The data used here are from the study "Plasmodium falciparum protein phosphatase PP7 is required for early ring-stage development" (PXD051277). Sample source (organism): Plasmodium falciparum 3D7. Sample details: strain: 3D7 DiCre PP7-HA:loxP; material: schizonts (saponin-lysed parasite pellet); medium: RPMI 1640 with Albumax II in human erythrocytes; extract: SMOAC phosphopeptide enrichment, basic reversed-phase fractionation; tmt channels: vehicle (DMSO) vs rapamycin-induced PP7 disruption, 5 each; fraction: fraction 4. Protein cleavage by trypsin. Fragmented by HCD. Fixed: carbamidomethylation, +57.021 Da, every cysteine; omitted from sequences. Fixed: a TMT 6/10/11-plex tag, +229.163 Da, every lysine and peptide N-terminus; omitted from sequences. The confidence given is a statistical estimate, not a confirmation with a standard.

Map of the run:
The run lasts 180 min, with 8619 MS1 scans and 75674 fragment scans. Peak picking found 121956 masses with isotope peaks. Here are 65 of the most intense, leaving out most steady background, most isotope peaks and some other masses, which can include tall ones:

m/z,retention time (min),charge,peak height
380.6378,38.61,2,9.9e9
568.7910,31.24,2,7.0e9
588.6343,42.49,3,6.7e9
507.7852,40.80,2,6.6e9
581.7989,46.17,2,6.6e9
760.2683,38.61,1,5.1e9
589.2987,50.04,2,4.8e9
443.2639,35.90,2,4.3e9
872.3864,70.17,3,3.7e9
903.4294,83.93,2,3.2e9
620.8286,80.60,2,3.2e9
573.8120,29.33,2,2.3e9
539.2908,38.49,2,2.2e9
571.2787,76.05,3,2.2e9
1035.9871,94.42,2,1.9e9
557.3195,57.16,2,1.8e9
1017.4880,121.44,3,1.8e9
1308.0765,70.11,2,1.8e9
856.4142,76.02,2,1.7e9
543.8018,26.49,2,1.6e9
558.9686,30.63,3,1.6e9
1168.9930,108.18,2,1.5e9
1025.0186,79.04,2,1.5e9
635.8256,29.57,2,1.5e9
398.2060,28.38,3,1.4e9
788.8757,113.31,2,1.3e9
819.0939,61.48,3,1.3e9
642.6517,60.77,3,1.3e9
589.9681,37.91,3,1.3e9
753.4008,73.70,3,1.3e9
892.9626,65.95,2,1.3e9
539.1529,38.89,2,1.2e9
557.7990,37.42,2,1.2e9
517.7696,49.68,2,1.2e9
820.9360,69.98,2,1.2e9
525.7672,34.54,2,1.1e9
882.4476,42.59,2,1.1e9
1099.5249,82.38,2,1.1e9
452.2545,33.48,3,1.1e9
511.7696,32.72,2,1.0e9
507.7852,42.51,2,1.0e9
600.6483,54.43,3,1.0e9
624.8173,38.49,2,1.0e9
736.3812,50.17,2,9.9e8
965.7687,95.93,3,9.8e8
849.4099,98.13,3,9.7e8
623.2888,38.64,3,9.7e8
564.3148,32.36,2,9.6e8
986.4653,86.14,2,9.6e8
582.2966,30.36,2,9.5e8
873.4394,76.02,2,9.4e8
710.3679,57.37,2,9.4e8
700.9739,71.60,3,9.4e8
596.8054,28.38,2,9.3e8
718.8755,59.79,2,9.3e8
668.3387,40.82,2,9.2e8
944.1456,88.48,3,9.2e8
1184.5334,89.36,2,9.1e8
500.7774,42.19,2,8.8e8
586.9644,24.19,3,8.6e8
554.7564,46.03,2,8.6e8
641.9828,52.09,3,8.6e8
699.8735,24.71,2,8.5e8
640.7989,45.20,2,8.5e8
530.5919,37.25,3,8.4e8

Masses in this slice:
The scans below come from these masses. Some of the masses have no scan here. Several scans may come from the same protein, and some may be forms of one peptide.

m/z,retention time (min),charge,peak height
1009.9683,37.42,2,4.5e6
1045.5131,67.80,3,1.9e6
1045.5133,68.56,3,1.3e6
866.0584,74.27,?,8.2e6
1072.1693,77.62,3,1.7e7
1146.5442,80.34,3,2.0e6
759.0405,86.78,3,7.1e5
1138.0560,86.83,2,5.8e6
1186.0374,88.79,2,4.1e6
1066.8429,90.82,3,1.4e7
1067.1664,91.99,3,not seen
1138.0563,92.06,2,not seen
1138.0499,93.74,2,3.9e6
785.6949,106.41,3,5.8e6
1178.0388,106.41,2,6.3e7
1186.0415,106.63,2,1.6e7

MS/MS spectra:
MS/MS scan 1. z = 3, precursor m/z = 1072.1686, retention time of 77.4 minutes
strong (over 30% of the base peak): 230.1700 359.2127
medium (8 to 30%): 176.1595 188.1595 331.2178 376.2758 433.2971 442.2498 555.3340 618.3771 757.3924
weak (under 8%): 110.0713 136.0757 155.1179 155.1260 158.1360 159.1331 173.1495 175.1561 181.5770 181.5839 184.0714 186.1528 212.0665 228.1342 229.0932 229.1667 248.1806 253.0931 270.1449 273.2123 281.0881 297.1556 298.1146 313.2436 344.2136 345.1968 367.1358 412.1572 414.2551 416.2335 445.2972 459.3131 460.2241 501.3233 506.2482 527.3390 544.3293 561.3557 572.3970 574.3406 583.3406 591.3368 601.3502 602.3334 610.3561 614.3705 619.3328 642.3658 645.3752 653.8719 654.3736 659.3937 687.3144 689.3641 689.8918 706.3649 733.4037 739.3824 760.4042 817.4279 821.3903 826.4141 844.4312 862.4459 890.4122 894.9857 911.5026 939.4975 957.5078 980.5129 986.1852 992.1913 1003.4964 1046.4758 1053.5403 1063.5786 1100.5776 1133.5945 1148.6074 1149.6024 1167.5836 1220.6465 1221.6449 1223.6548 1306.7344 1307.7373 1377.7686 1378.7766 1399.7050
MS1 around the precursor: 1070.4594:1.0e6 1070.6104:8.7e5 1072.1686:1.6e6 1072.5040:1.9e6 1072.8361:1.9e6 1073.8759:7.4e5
Peptide: EM(ox)LSDS(ph)LNNS(ph)NNIASKEDGQGK
Confidence: 98%
Also possible: none
Protein: Eukaryotic translation initiation factor 3 subunit C (PF3D7_1206200, Q8I5Y3)
Fragment matches:
376.2758 → y1
433.2971 → y2
561.3557 → y3
618.3771 → y4
733.4037 → y5
862.4459 → y6
610.3561 → y7++
1306.7344 → y8
653.8719 → y8++
1377.7686 → y9
359.2127 → b1
506.2482 → b2
619.3328 → b3
706.3649 → b4
821.3903 → b5
544.3293 → y3-NH3
601.3502 → y4-NH3
844.4312 → y6-H2O
442.2498 → b2-CH4SO
555.3340 → b3-CH4SO
642.3658 → b4-CH4SO
757.3924 → b5-CH4SO
890.4122 → b6-H3PO4
1003.4964 → b7-H3PO4
331.2178 → a1
591.3368 → a3
574.3406 → internal SKE
602.3334 → internal KED
645.3752 → internal ASKE
689.3641 → internal SKED
230.1700 → whole tag
654.3736 → y8++ iso1
1307.7373 → y8 iso1
1378.7766 → y9 iso1

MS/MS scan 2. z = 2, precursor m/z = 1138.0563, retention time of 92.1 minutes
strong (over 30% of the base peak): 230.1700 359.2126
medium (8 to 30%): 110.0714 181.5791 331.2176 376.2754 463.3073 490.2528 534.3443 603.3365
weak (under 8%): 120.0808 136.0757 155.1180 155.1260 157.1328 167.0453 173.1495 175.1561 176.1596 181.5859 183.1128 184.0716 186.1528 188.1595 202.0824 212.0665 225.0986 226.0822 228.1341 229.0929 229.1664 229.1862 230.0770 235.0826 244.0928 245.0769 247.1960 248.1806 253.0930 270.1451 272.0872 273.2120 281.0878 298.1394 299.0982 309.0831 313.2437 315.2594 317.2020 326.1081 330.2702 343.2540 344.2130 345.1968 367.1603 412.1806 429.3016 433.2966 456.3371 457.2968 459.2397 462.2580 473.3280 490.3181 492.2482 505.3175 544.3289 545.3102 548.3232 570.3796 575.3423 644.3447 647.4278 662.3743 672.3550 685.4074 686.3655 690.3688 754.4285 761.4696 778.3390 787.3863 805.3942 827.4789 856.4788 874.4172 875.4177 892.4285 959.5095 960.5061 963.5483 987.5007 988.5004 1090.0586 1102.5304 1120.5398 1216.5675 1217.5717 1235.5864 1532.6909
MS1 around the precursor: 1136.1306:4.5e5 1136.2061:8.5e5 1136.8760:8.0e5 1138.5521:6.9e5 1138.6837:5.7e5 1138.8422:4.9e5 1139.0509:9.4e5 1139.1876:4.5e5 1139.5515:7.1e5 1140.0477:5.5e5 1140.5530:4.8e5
Peptide: EMLSDSLNNS(ph)NNIASK
Confidence: 95%
Also possible: none
Protein: Eukaryotic translation initiation factor 3 subunit C (PF3D7_1206200, Q8I5Y3)
Fragment matches:
376.2754 → y1
463.3073 → y2
534.3443 → y3
647.4278 → y4
761.4696 → y5
359.2126 → b1
490.2528 → b2
603.3365 → b3
690.3688 → b4
805.3942 → b5
892.4285 → b6
672.3550 → b4-H2O
787.3863 → b5-H2O
874.4172 → b6-H2O
987.5007 → b7-H2O
1102.5304 → b8-NH3
1216.5675 → b9-NH3
331.2176 → a1
462.2580 → a2
575.3423 → a3
662.3743 → a4
230.1700 → whole tag
988.5004 → b7-H2O iso1

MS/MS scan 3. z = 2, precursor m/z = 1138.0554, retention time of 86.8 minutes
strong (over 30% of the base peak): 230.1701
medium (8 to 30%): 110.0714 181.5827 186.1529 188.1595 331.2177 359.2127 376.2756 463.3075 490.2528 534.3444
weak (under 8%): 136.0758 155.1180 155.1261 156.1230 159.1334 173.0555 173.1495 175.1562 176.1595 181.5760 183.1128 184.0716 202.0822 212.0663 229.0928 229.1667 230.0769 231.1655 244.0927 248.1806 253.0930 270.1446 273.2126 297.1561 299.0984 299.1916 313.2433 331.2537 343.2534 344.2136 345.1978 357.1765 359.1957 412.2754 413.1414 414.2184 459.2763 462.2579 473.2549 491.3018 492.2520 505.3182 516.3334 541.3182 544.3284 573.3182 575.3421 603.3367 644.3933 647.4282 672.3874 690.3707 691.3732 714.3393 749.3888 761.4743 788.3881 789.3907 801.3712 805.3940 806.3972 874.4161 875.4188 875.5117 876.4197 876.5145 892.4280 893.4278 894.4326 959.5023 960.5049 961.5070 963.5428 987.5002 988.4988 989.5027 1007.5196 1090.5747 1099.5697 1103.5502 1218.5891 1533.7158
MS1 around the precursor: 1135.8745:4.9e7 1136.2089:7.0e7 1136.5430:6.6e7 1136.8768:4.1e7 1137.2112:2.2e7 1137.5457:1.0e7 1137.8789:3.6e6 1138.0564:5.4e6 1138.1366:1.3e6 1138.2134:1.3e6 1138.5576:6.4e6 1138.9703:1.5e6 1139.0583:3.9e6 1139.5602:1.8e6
Same precursor as scan 2, but 5 min earlier. Shared peaks include that scan's b4, b5, b6, y1, y2, y3, y4 and y5.
Peptide: EMLSDSLNNS(ph)NNIASK
Confidence: 90%
Also possible: EMLSDS(ph)LNNSNNIASK 10%
The doubt is over which residue is modified.
Protein: Eukaryotic translation initiation factor 3 subunit C (PF3D7_1206200, Q8I5Y3)
Fragment matches (top candidate):
376.2756 → y1
463.3075 → y2
534.3444 → y3
647.4282 → y4
761.4743 → y5
875.5117 → y6
893.4278 → y14++
359.2127 → b1
490.2528 → b2
603.3367 → b3
690.3707 → b4
805.3940 → b5
892.4280 → b6
516.3334 → y3-H2O
874.4161 → b6-H2O
987.5002 → b7-H2O
331.2177 → a1
462.2579 → a2
575.3421 → a3
230.1701 → whole tag
876.5145 → y6 iso1

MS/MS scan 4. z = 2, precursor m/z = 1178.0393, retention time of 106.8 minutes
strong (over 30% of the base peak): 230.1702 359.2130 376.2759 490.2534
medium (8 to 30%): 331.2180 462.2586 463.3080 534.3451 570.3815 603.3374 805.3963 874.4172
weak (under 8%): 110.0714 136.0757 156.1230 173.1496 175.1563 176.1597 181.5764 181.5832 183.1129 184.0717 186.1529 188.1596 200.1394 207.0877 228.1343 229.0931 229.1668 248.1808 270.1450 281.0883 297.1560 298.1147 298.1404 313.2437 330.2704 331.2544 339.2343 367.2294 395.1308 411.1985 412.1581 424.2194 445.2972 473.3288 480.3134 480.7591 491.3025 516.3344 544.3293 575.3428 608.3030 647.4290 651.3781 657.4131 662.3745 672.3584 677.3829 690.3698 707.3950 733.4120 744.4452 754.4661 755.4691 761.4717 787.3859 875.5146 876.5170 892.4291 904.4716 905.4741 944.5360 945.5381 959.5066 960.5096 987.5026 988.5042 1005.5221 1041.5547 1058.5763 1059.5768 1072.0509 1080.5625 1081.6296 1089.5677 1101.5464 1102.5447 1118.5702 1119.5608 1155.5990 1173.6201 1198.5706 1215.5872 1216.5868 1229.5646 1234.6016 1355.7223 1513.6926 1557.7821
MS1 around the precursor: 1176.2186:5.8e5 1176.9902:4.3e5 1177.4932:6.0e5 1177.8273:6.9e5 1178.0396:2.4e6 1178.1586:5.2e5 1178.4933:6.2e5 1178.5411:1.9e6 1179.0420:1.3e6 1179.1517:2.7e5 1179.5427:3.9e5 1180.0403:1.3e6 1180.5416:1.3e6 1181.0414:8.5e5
Compared with scan 2, the neutral mass is about 79.97 Da heavier. Recurring here: scan 2's b3, b4, b5, y1, y2, y3, y4 and y5.
Peptide: EMLSDS(ph)LNNS(ph)NNIASK
Confidence: 99%
Also possible: none
Protein: Eukaryotic translation initiation factor 3 subunit C (PF3D7_1206200, Q8I5Y3)
Fragment matches:
376.2759 → y1
463.3080 → y2
534.3451 → y3
647.4290 → y4
761.4717 → y5
875.5146 → y6
359.2130 → b1
490.2534 → b2
603.3374 → b3
690.3698 → b4
805.3963 → b5
445.2972 → y2-H2O
516.3344 → y3-H2O
744.4452 → y5-NH3
944.5360 → y7-H3PO4
1058.5763 → y8-H3PO4
672.3584 → b4-H2O
787.3859 → b5-H2O
874.4172 → b6-H3PO4
987.5026 → b7-H3PO4
1101.5464 → b8-H3PO4
1215.5872 → b9-H3PO4
331.2180 → a1
462.2586 → a2
575.3428 → a3
662.3745 → a4
200.1394 → internal LN-CO
228.1343 → internal LN
229.0931 → internal NN
281.0883 → internal S(ph)L
395.1308 → internal S(ph)LN
230.1702 → whole tag
945.5381 → y7-H3PO4 iso1
988.5042 → b7-H3PO4 iso1
1059.5768 → y8-H3PO4 iso1
1102.5447 → b8-H3PO4 iso1

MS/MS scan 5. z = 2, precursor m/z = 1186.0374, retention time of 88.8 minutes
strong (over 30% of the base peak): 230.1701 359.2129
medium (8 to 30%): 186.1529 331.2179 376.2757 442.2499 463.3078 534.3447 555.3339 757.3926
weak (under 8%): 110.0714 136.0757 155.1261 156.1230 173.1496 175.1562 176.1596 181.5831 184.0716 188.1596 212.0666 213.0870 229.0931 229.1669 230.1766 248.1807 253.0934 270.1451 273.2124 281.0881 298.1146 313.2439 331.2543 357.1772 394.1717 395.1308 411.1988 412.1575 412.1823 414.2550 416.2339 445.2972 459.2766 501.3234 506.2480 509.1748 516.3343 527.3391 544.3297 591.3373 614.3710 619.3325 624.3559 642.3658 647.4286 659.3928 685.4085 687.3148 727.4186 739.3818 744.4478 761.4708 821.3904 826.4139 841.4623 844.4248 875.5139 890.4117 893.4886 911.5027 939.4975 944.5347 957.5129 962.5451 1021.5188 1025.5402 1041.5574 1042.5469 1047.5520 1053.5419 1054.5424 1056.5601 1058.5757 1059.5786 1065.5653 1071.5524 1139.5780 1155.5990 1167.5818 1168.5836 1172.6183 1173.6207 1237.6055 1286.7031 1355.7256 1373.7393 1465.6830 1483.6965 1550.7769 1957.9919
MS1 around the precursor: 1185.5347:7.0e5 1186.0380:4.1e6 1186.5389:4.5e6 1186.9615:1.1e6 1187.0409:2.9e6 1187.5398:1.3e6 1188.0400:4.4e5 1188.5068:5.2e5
Compared with scan 4, this peptide measures about 16.00 Da heavier. The peaks in common include that scan's b1, y1, y2, y3, y4, y5 and y6. Shifted by that mass: scan 4's b2 to 506.2480, b3 to 619.3325, b5 to 821.3904.
Peptide: EM(ox)LSDS(ph)LNNS(ph)NNIASK
Confidence: 90%
Also possible: EM(ox)LS(ph)DSLNNS(ph)NNIASK 10%
The doubt is over which residue is modified.
Protein: Eukaryotic translation initiation factor 3 subunit C (PF3D7_1206200, Q8I5Y3)
Fragment matches (top candidate):
376.2757 → y1
463.3078 → y2
534.3447 → y3
647.4286 → y4
761.4708 → y5
875.5139 → y6
359.2129 → b1
506.2480 → b2
619.3325 → b3
821.3904 → b5
445.2972 → y2-H2O
516.3343 → y3-H2O
744.4478 → y5-NH3
944.5347 → y7-H3PO4
1058.5757 → y8-H3PO4
1172.6183 → y9-H3PO4
442.2499 → b2-CH4SO
555.3339 → b3-CH4SO
642.3658 → b4-CH4SO
757.3926 → b5-CH4SO
890.4117 → b6-H3PO4
331.2179 → a1
591.3373 → a3
395.1308 → internal S(ph)LN
509.1748 → internal S(ph)LNN
230.1701 → whole tag
1059.5786 → y8-H3PO4 iso1
1173.6207 → y9-H3PO4 iso1

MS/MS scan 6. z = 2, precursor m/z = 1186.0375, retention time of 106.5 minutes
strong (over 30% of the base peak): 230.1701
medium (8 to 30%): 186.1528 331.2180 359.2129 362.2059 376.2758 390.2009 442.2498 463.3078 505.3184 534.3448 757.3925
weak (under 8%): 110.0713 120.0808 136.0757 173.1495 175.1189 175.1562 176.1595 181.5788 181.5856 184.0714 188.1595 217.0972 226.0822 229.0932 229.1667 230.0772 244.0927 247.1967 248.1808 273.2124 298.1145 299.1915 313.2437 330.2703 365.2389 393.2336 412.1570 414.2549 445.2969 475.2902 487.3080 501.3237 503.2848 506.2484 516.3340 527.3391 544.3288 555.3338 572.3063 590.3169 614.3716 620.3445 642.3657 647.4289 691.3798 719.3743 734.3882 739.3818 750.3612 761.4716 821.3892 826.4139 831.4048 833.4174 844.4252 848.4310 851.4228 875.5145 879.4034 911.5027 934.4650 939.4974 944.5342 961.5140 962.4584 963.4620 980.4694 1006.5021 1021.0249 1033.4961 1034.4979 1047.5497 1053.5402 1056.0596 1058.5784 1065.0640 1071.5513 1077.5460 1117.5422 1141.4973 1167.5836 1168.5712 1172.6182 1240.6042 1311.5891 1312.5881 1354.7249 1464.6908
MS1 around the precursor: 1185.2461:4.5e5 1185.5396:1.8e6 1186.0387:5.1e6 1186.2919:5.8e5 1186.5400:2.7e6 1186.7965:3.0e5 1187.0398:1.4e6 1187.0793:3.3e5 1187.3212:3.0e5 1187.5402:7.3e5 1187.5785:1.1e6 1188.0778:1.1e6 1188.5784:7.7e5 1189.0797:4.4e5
Same precursor as scan 5, but 18 min later. Shared peaks include scan 5's b2, b5, y1, y2, y3, y4, y5 and y6.
Peptide: EM(ox)LSDS(ph)LNNS(ph)NNIASK
Confidence: 80%
Also possible: EM(ox)LS(ph)DSLNNS(ph)NNIASK 15%
The doubt is over which residue is modified.
Protein: Eukaryotic translation initiation factor 3 subunit C (PF3D7_1206200, Q8I5Y3)
Fragment matches (top candidate):
376.2758 → y1
463.3078 → y2
534.3448 → y3
647.4289 → y4
761.4716 → y5
875.5145 → y6
359.2129 → b1
506.2484 → b2
821.3892 → b5
445.2969 → y2-H2O
516.3340 → y3-H2O
944.5342 → y7-H3PO4
1058.5784 → y8-H3PO4
1172.6182 → y9-H3PO4
442.2498 → b2-CH4SO
555.3338 → b3-CH4SO
642.3657 → b4-CH4SO
757.3925 → b5-CH4SO
1117.5422 → b8-H3PO4
331.2180 → a1
230.1701 → whole tag

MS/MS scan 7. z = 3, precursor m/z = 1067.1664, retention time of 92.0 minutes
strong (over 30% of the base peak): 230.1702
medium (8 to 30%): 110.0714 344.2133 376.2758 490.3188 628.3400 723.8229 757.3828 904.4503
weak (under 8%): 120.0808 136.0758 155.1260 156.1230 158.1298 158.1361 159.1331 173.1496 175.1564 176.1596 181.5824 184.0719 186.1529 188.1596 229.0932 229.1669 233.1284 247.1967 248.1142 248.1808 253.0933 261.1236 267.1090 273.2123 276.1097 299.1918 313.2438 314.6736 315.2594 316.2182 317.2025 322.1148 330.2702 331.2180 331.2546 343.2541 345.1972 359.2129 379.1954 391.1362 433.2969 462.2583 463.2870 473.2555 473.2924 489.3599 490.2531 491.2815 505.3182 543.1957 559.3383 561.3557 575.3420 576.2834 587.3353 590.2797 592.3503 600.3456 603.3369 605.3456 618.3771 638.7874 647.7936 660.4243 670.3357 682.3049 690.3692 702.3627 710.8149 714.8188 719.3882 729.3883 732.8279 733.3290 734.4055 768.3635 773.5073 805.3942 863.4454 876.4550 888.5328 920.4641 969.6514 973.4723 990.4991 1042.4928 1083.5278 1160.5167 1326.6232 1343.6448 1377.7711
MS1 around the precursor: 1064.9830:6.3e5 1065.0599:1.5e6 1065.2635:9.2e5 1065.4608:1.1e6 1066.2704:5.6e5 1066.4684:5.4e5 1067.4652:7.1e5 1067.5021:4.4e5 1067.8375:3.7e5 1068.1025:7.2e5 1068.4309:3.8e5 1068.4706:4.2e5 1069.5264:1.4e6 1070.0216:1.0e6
Peptide: EMLSDS(ph)LNNS(ph)NNIASKEDGQGK selected as M+1
Confidence: 30%
Also possible: EMLSDS(ph)LNNSN(deam)NIAS(ph)KEDGQGK 15%; EMLSDS(ph)LNN(deam)SNNIAS(ph)KEDGQGK 15%; EMLSDS(ph)LNNSNN(deam)IAS(ph)KEDGQGK 10%
Protein: Eukaryotic translation initiation factor 3 subunit C (PF3D7_1206200, Q8I5Y3), if the peptide is right
Fragment matches (top candidate):
376.2758 → y1
433.2969 → y2
561.3557 → y3
618.3771 → y4
1377.7711 → y9
359.2129 → b1
490.2531 → b2
603.3369 → b3
690.3692 → b4
805.3942 → b5
1160.5167 → b16-NH3++
331.2180 → a1
462.2583 → a2
575.3420 → a3
230.1702 → whole tag

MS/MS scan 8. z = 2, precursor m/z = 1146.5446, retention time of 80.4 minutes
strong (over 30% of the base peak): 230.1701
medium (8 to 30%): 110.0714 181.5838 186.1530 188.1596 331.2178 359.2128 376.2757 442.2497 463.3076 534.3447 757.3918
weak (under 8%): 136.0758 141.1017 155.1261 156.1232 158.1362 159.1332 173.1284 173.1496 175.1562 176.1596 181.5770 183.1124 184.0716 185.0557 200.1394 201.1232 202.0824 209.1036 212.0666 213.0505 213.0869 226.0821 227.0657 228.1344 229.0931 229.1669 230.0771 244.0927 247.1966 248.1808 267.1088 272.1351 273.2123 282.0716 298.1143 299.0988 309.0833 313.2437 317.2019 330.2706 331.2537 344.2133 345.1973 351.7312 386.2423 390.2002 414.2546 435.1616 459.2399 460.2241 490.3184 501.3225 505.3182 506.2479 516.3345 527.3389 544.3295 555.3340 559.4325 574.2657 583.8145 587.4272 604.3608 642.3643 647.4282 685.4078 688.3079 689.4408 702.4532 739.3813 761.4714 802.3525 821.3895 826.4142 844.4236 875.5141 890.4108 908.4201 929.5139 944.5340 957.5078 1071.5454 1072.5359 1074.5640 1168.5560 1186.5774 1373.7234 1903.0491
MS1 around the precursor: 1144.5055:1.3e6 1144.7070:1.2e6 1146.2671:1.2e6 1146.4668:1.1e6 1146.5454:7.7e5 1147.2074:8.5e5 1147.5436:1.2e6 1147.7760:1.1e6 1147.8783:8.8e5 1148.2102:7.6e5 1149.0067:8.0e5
Compared with scan 5, this peptide measures about 78.99 Da lighter. Shared peaks include that scan's b2, b5, y1, y2, y3, y4, y5 and y6.
Peptide: EM(ox)LSDSLNN(deam)S(ph)NNIASK
Confidence: 65%
Also possible: EM(ox)LSDSLN(deam)NS(ph)NNIASK 20%
Protein: Eukaryotic translation initiation factor 3 subunit C (PF3D7_1206200, Q8I5Y3)
Fragment matches (top candidate):
376.2757 → y1
463.3076 → y2
534.3447 → y3
647.4282 → y4
761.4714 → y5
875.5141 → y6
359.2128 → b1
506.2479 → b2
821.3895 → b5
908.4201 → b6
516.3345 → y3-H2O
944.5340 → y7-H3PO4
1373.7234 → y11-H3PO4
442.2497 → b2-CH4SO
555.3340 → b3-CH4SO
642.3643 → b4-CH4SO
757.3918 → b5-CH4SO
844.4236 → b6-CH4SO
890.4108 → b6-H2O
957.5078 → b7-CH4SO
1071.5454 → b8-CH4SO
1186.5774 → b9-CH4SO
331.2178 → a1
230.1701 → whole tag

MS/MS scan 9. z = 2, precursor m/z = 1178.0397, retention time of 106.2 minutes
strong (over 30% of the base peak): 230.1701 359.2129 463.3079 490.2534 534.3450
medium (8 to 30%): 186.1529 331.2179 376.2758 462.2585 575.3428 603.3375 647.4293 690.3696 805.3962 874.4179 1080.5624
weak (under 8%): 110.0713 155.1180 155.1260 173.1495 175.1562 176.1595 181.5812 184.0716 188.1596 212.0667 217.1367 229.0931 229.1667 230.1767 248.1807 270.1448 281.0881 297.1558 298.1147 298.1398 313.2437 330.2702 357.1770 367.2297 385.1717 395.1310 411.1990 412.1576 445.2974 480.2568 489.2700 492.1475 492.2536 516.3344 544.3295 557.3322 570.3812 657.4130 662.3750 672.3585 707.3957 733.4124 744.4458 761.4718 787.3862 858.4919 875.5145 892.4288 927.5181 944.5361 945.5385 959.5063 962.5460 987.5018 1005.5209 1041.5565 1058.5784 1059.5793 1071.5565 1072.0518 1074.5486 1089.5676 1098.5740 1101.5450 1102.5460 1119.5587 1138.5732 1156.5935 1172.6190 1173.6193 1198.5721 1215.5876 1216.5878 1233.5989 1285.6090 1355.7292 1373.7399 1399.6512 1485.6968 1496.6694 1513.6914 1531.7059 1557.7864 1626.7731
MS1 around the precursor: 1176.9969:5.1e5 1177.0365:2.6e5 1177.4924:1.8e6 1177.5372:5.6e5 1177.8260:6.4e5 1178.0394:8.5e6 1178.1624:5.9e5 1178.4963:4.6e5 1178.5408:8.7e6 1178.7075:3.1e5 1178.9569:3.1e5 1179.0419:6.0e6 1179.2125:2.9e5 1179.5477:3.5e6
The same precursor as scan 4. Shared peaks include that scan's b4, b5, y1, y2, y3, y4, y5 and y6.
Peptide: EMLSDS(ph)LNNS(ph)NNIASK
Confidence: 99%
Also possible: none
Protein: Eukaryotic translation initiation factor 3 subunit C (PF3D7_1206200, Q8I5Y3)
Fragment matches:
376.2758 → y1
463.3079 → y2
534.3450 → y3
647.4293 → y4
761.4718 → y5
875.5145 → y6
359.2129 → b1
490.2534 → b2
603.3375 → b3
690.3696 → b4
805.3962 → b5
445.2974 → y2-H2O
516.3344 → y3-H2O
744.4458 → y5-NH3
858.4919 → y6-NH3
944.5361 → y7-H3PO4
1058.5784 → y8-H3PO4
1172.6190 → y9-H3PO4
672.3585 → b4-H2O
787.3862 → b5-H2O
874.4179 → b6-H3PO4
987.5018 → b7-H3PO4
1101.5450 → b8-H3PO4
1215.5876 → b9-H3PO4
331.2179 → a1
462.2585 → a2
575.3428 → a3
662.3750 → a4
229.0931 → internal NN
281.0881 → internal S(ph)L
395.1310 → internal S(ph)LN
230.1701 → whole tag
945.5385 → y7-H3PO4 iso1
1059.5793 → y8-H3PO4 iso1
1102.5460 → b8-H3PO4 iso1
1173.6193 → y9-H3PO4 iso1

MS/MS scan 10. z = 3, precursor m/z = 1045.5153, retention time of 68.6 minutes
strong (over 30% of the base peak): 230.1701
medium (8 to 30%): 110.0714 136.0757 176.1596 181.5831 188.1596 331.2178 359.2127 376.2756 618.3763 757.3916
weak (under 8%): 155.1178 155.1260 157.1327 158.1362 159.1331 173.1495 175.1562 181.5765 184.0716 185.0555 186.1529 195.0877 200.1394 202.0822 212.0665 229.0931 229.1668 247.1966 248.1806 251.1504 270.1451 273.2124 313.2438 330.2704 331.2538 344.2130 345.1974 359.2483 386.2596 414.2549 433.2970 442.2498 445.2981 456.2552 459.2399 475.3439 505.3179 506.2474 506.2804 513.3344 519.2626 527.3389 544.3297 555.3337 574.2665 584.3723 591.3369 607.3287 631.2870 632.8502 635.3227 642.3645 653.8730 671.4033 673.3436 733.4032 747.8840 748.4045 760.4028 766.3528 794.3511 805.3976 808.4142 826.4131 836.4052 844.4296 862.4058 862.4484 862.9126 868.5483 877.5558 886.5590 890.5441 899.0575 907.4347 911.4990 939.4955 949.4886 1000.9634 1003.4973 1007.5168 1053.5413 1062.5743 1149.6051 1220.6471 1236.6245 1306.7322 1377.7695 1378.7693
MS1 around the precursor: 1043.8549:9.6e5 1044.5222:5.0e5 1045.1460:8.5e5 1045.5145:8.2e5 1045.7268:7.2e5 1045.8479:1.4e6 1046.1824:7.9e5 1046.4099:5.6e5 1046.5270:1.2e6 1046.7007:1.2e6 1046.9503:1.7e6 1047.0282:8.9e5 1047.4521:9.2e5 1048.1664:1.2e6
Against scan 1, this peptide measures about 79.96 Da lighter. The peaks in common include scan 1's y1, y2, y4, y5, y6, y8, y8++ and y9.
Peptide: EM(ox)LS(ph)DSLNNSNNIASKEDGQGK
Confidence: 55%
Also possible: EM(ox)LSDS(ph)LNNSNNIASKEDGQGK 25%; EM(ox)LSDSLNNS(ph)NNIASKEDGQGK 10%
The doubt is over which residue is modified.
Protein: Eukaryotic translation initiation factor 3 subunit C (PF3D7_1206200, Q8I5Y3)
Fragment matches (top candidate):
376.2756 → y1
433.2970 → y2
618.3763 → y4
733.4032 → y5
862.4484 → y6
1306.7322 → y8
653.8730 → y8++
1377.7695 → y9
359.2127 → b1
506.2474 → b2
359.2483 → y1-NH3
544.3297 → y3-NH3
844.4296 → y6-H2O
442.2498 → b2-CH4SO
555.3337 → b3-CH4SO
1003.4973 → b7-H3PO4
331.2178 → a1
591.3369 → a3
230.1701 → whole tag
1378.7693 → y9 iso1

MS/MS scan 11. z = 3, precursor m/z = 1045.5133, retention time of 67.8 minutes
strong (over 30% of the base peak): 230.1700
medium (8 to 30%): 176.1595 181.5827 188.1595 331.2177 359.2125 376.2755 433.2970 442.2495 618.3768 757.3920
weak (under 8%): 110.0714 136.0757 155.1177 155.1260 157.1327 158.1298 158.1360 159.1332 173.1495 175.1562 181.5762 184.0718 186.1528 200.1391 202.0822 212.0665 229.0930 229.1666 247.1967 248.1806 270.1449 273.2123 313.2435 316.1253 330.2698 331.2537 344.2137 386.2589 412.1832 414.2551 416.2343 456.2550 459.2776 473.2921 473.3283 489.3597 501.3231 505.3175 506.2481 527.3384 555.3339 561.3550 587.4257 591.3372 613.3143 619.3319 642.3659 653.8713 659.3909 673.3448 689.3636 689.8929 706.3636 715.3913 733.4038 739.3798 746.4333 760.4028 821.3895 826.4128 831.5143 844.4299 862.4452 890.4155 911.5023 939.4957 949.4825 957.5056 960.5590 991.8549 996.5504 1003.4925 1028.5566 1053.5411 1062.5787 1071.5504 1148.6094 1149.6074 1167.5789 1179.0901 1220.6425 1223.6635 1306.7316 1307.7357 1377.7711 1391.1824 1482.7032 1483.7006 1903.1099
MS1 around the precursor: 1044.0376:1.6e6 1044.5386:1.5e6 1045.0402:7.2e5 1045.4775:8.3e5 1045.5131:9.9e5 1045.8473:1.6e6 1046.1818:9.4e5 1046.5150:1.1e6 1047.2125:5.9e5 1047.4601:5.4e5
Compared with scan 1, the neutral mass is about 79.97 Da lighter. Recurring here: scan 1's y2, y3, y4, y5, y6, y8, y8++ and y9.
Peptide: EM(ox)LSDS(ph)LNNSNNIASKEDGQGK
Confidence: 80%
Also possible: EM(ox)LSDSLNNS(ph)NNIASKEDGQGK 15%
The doubt is over which residue is modified.
Protein: Eukaryotic translation initiation factor 3 subunit C (PF3D7_1206200, Q8I5Y3)
Fragment matches (top candidate):
376.2755 → y1
433.2970 → y2
561.3550 → y3
618.3768 → y4
733.4038 → y5
862.4452 → y6
1306.7316 → y8
653.8713 → y8++
1377.7711 → y9
359.2125 → b1
506.2481 → b2
619.3319 → b3
706.3636 → b4
821.3895 → b5
715.3913 → y5-H2O
844.4299 → y6-H2O
442.2495 → b2-CH4SO
555.3339 → b3-CH4SO
642.3659 → b4-CH4SO
757.3920 → b5-CH4SO
890.4155 → b6-H3PO4
1003.4925 → b7-H3PO4
331.2177 → a1
591.3372 → a3
316.1253 → internal NNS
689.3636 → internal SKED
230.1700 → whole tag
1307.7357 → y8 iso1

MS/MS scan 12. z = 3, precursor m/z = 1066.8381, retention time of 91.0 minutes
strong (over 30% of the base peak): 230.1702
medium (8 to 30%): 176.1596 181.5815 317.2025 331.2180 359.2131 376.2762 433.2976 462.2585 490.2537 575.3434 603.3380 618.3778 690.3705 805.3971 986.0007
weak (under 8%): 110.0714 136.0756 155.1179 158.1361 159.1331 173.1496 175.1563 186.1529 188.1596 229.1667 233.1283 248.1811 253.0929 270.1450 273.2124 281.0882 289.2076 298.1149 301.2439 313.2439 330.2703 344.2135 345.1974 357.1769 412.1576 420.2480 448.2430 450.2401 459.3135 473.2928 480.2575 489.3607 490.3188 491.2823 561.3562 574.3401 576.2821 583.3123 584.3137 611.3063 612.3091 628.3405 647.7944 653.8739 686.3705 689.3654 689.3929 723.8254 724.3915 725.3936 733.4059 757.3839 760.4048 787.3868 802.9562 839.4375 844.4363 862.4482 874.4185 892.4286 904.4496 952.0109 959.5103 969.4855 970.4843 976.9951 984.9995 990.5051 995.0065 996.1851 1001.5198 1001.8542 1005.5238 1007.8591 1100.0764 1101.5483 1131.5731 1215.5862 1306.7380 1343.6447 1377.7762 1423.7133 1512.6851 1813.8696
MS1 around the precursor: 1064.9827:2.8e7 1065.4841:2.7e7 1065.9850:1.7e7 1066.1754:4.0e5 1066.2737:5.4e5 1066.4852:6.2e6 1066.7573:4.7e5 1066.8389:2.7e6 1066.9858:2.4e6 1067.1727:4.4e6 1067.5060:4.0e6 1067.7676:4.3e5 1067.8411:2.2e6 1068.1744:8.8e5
Against scan 1, the neutral mass is about 15.99 Da lighter. Shared peaks include that scan's y2, y3, y4, y5, y6, y8, y8++ and y9. Moved by the same mass: that scan's b2 to 490.2537, b3 to 603.3380, b4 to 690.3705, b5 to 805.3971.
Peptide: EMLSDS(ph)LNNS(ph)NNIASKEDGQGK
Confidence: 99%
Also possible: none
Protein: Eukaryotic translation initiation factor 3 subunit C (PF3D7_1206200, Q8I5Y3)
Fragment matches:
376.2762 → y1
433.2976 → y2
561.3562 → y3
618.3778 → y4
733.4059 → y5
862.4482 → y6
1306.7380 → y8
653.8739 → y8++
1377.7762 → y9
689.3929 → y9++
802.9562 → y11++
359.2131 → b1
490.2537 → b2
603.3380 → b3
690.3705 → b4
805.3971 → b5
844.4363 → y6-H2O
787.3868 → b5-H2O
874.4185 → b6-H3PO4
1101.5483 → b8-H3PO4
1215.5862 → b9-H3PO4
331.2180 → a1
462.2585 → a2
575.3434 → a3
574.3401 → internal SKE
689.3654 → internal SKED
230.1702 → whole tag

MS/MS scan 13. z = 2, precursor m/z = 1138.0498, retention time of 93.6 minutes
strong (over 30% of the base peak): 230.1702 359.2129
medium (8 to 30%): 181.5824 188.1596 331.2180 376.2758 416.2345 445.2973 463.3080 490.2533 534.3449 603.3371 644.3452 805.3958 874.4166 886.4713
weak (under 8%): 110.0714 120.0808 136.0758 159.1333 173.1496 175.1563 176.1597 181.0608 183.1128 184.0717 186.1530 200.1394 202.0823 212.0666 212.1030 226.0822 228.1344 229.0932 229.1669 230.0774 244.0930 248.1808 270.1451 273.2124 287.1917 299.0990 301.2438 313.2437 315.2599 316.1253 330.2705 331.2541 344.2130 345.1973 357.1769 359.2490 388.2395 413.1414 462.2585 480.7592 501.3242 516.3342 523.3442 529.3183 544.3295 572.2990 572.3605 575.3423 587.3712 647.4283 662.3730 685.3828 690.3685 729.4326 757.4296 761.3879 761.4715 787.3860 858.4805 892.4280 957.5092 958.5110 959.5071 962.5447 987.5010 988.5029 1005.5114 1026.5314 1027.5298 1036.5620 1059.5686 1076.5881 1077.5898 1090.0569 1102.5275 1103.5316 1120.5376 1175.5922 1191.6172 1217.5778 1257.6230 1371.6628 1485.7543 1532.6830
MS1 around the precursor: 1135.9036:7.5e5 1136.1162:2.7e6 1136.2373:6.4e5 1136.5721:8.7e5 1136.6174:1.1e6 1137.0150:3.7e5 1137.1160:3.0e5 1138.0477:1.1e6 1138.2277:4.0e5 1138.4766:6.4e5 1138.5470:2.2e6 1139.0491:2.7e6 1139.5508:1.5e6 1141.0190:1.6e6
Same precursor as scan 3, but 7 min later. A modification may sit on another residue here, which would move the fragments between the two sites. Recurring here: scan 3's b3, b4, b5, y1, y2, y3, y4 and y5.
Peptide: EMLSDS(ph)LNNSNNIASK
Confidence: 70%
Also possible: EMLSDSLNNS(ph)NNIASK 20%
The doubt is over which residue is modified.
Protein: Eukaryotic translation initiation factor 3 subunit C (PF3D7_1206200, Q8I5Y3)
Fragment matches (top candidate):
376.2758 → y1
463.3080 → y2
534.3449 → y3
647.4283 → y4
761.4715 → y5
962.5447 → y7
1076.5881 → y8
359.2129 → b1
490.2533 → b2
603.3371 → b3
690.3685 → b4
805.3958 → b5
359.2490 → y1-NH3
445.2973 → y2-H2O
516.3342 → y3-H2O
858.4805 → y6-NH3
1059.5686 → y8-NH3
787.3860 → b5-H2O
874.4166 → b6-H3PO4
987.5010 → b7-H3PO4
331.2180 → a1
462.2585 → a2
575.3423 → a3
662.3730 → a4
316.1253 → internal NNS
230.1702 → whole tag
988.5029 → b7-H3PO4 iso1
1077.5898 → y8 iso1

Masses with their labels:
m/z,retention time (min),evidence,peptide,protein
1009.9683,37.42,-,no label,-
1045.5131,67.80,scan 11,EM(ox)LSDS(ph)LNNSNNIASKEDGQGK (site uncertain),Eukaryotic translation initiation factor 3 subunit C (Q8I5Y3)
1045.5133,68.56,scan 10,EM(ox)LS(ph)DSLNNSNNIASKEDGQGK (site uncertain),Eukaryotic translation initiation factor 3 subunit C (Q8I5Y3)
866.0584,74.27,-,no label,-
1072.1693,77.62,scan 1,EM(ox)LSDS(ph)LNNS(ph)NNIASKEDGQGK,Eukaryotic translation initiation factor 3 subunit C (Q8I5Y3)
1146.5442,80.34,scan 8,EM(ox)LSDSLNN(deam)S(ph)NNIASK (uncertain),Eukaryotic translation initiation factor 3 subunit C (Q8I5Y3)
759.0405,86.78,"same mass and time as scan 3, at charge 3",EMLSDSLNNS(ph)NNIASK (site uncertain),Eukaryotic translation initiation factor 3 subunit C (Q8I5Y3)
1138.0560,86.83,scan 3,EMLSDSLNNS(ph)NNIASK (site uncertain),Eukaryotic translation initiation factor 3 subunit C (Q8I5Y3)
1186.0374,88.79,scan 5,EM(ox)LSDS(ph)LNNS(ph)NNIASK (site uncertain),Eukaryotic translation initiation factor 3 subunit C (Q8I5Y3)
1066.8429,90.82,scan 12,EMLSDS(ph)LNNS(ph)NNIASKEDGQGK,Eukaryotic translation initiation factor 3 subunit C (Q8I5Y3)
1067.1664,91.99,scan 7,EMLSDS(ph)LNNS(ph)NNIASKEDGQGK selected as M+1 (only a guess),"Eukaryotic translation initiation factor 3 subunit C (Q8I5Y3), if the peptide is right"
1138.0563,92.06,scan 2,EMLSDSLNNS(ph)NNIASK,Eukaryotic translation initiation factor 3 subunit C (Q8I5Y3)
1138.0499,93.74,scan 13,EMLSDS(ph)LNNSNNIASK (site uncertain),Eukaryotic translation initiation factor 3 subunit C (Q8I5Y3)
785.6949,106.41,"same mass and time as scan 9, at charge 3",EMLSDS(ph)LNNS(ph)NNIASK,Eukaryotic translation initiation factor 3 subunit C (Q8I5Y3)
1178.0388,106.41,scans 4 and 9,EMLSDS(ph)LNNS(ph)NNIASK,Eukaryotic translation initiation factor 3 subunit C (Q8I5Y3)
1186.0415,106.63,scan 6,EM(ox)LSDS(ph)LNNS(ph)NNIASK (site uncertain),Eukaryotic translation initiation factor 3 subunit C (Q8I5Y3)

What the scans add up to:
- Scans 1, 2, 3, 4, 5, 6, 8, 9, 10, 11, 12 and 13: 2 peptides of Eukaryotic translation initiation factor 3 subunit C (PF3D7_1206200, Q8I5Y3). These scans cover residues 555-576 of its 984 residues. Scan 7 may belong here too.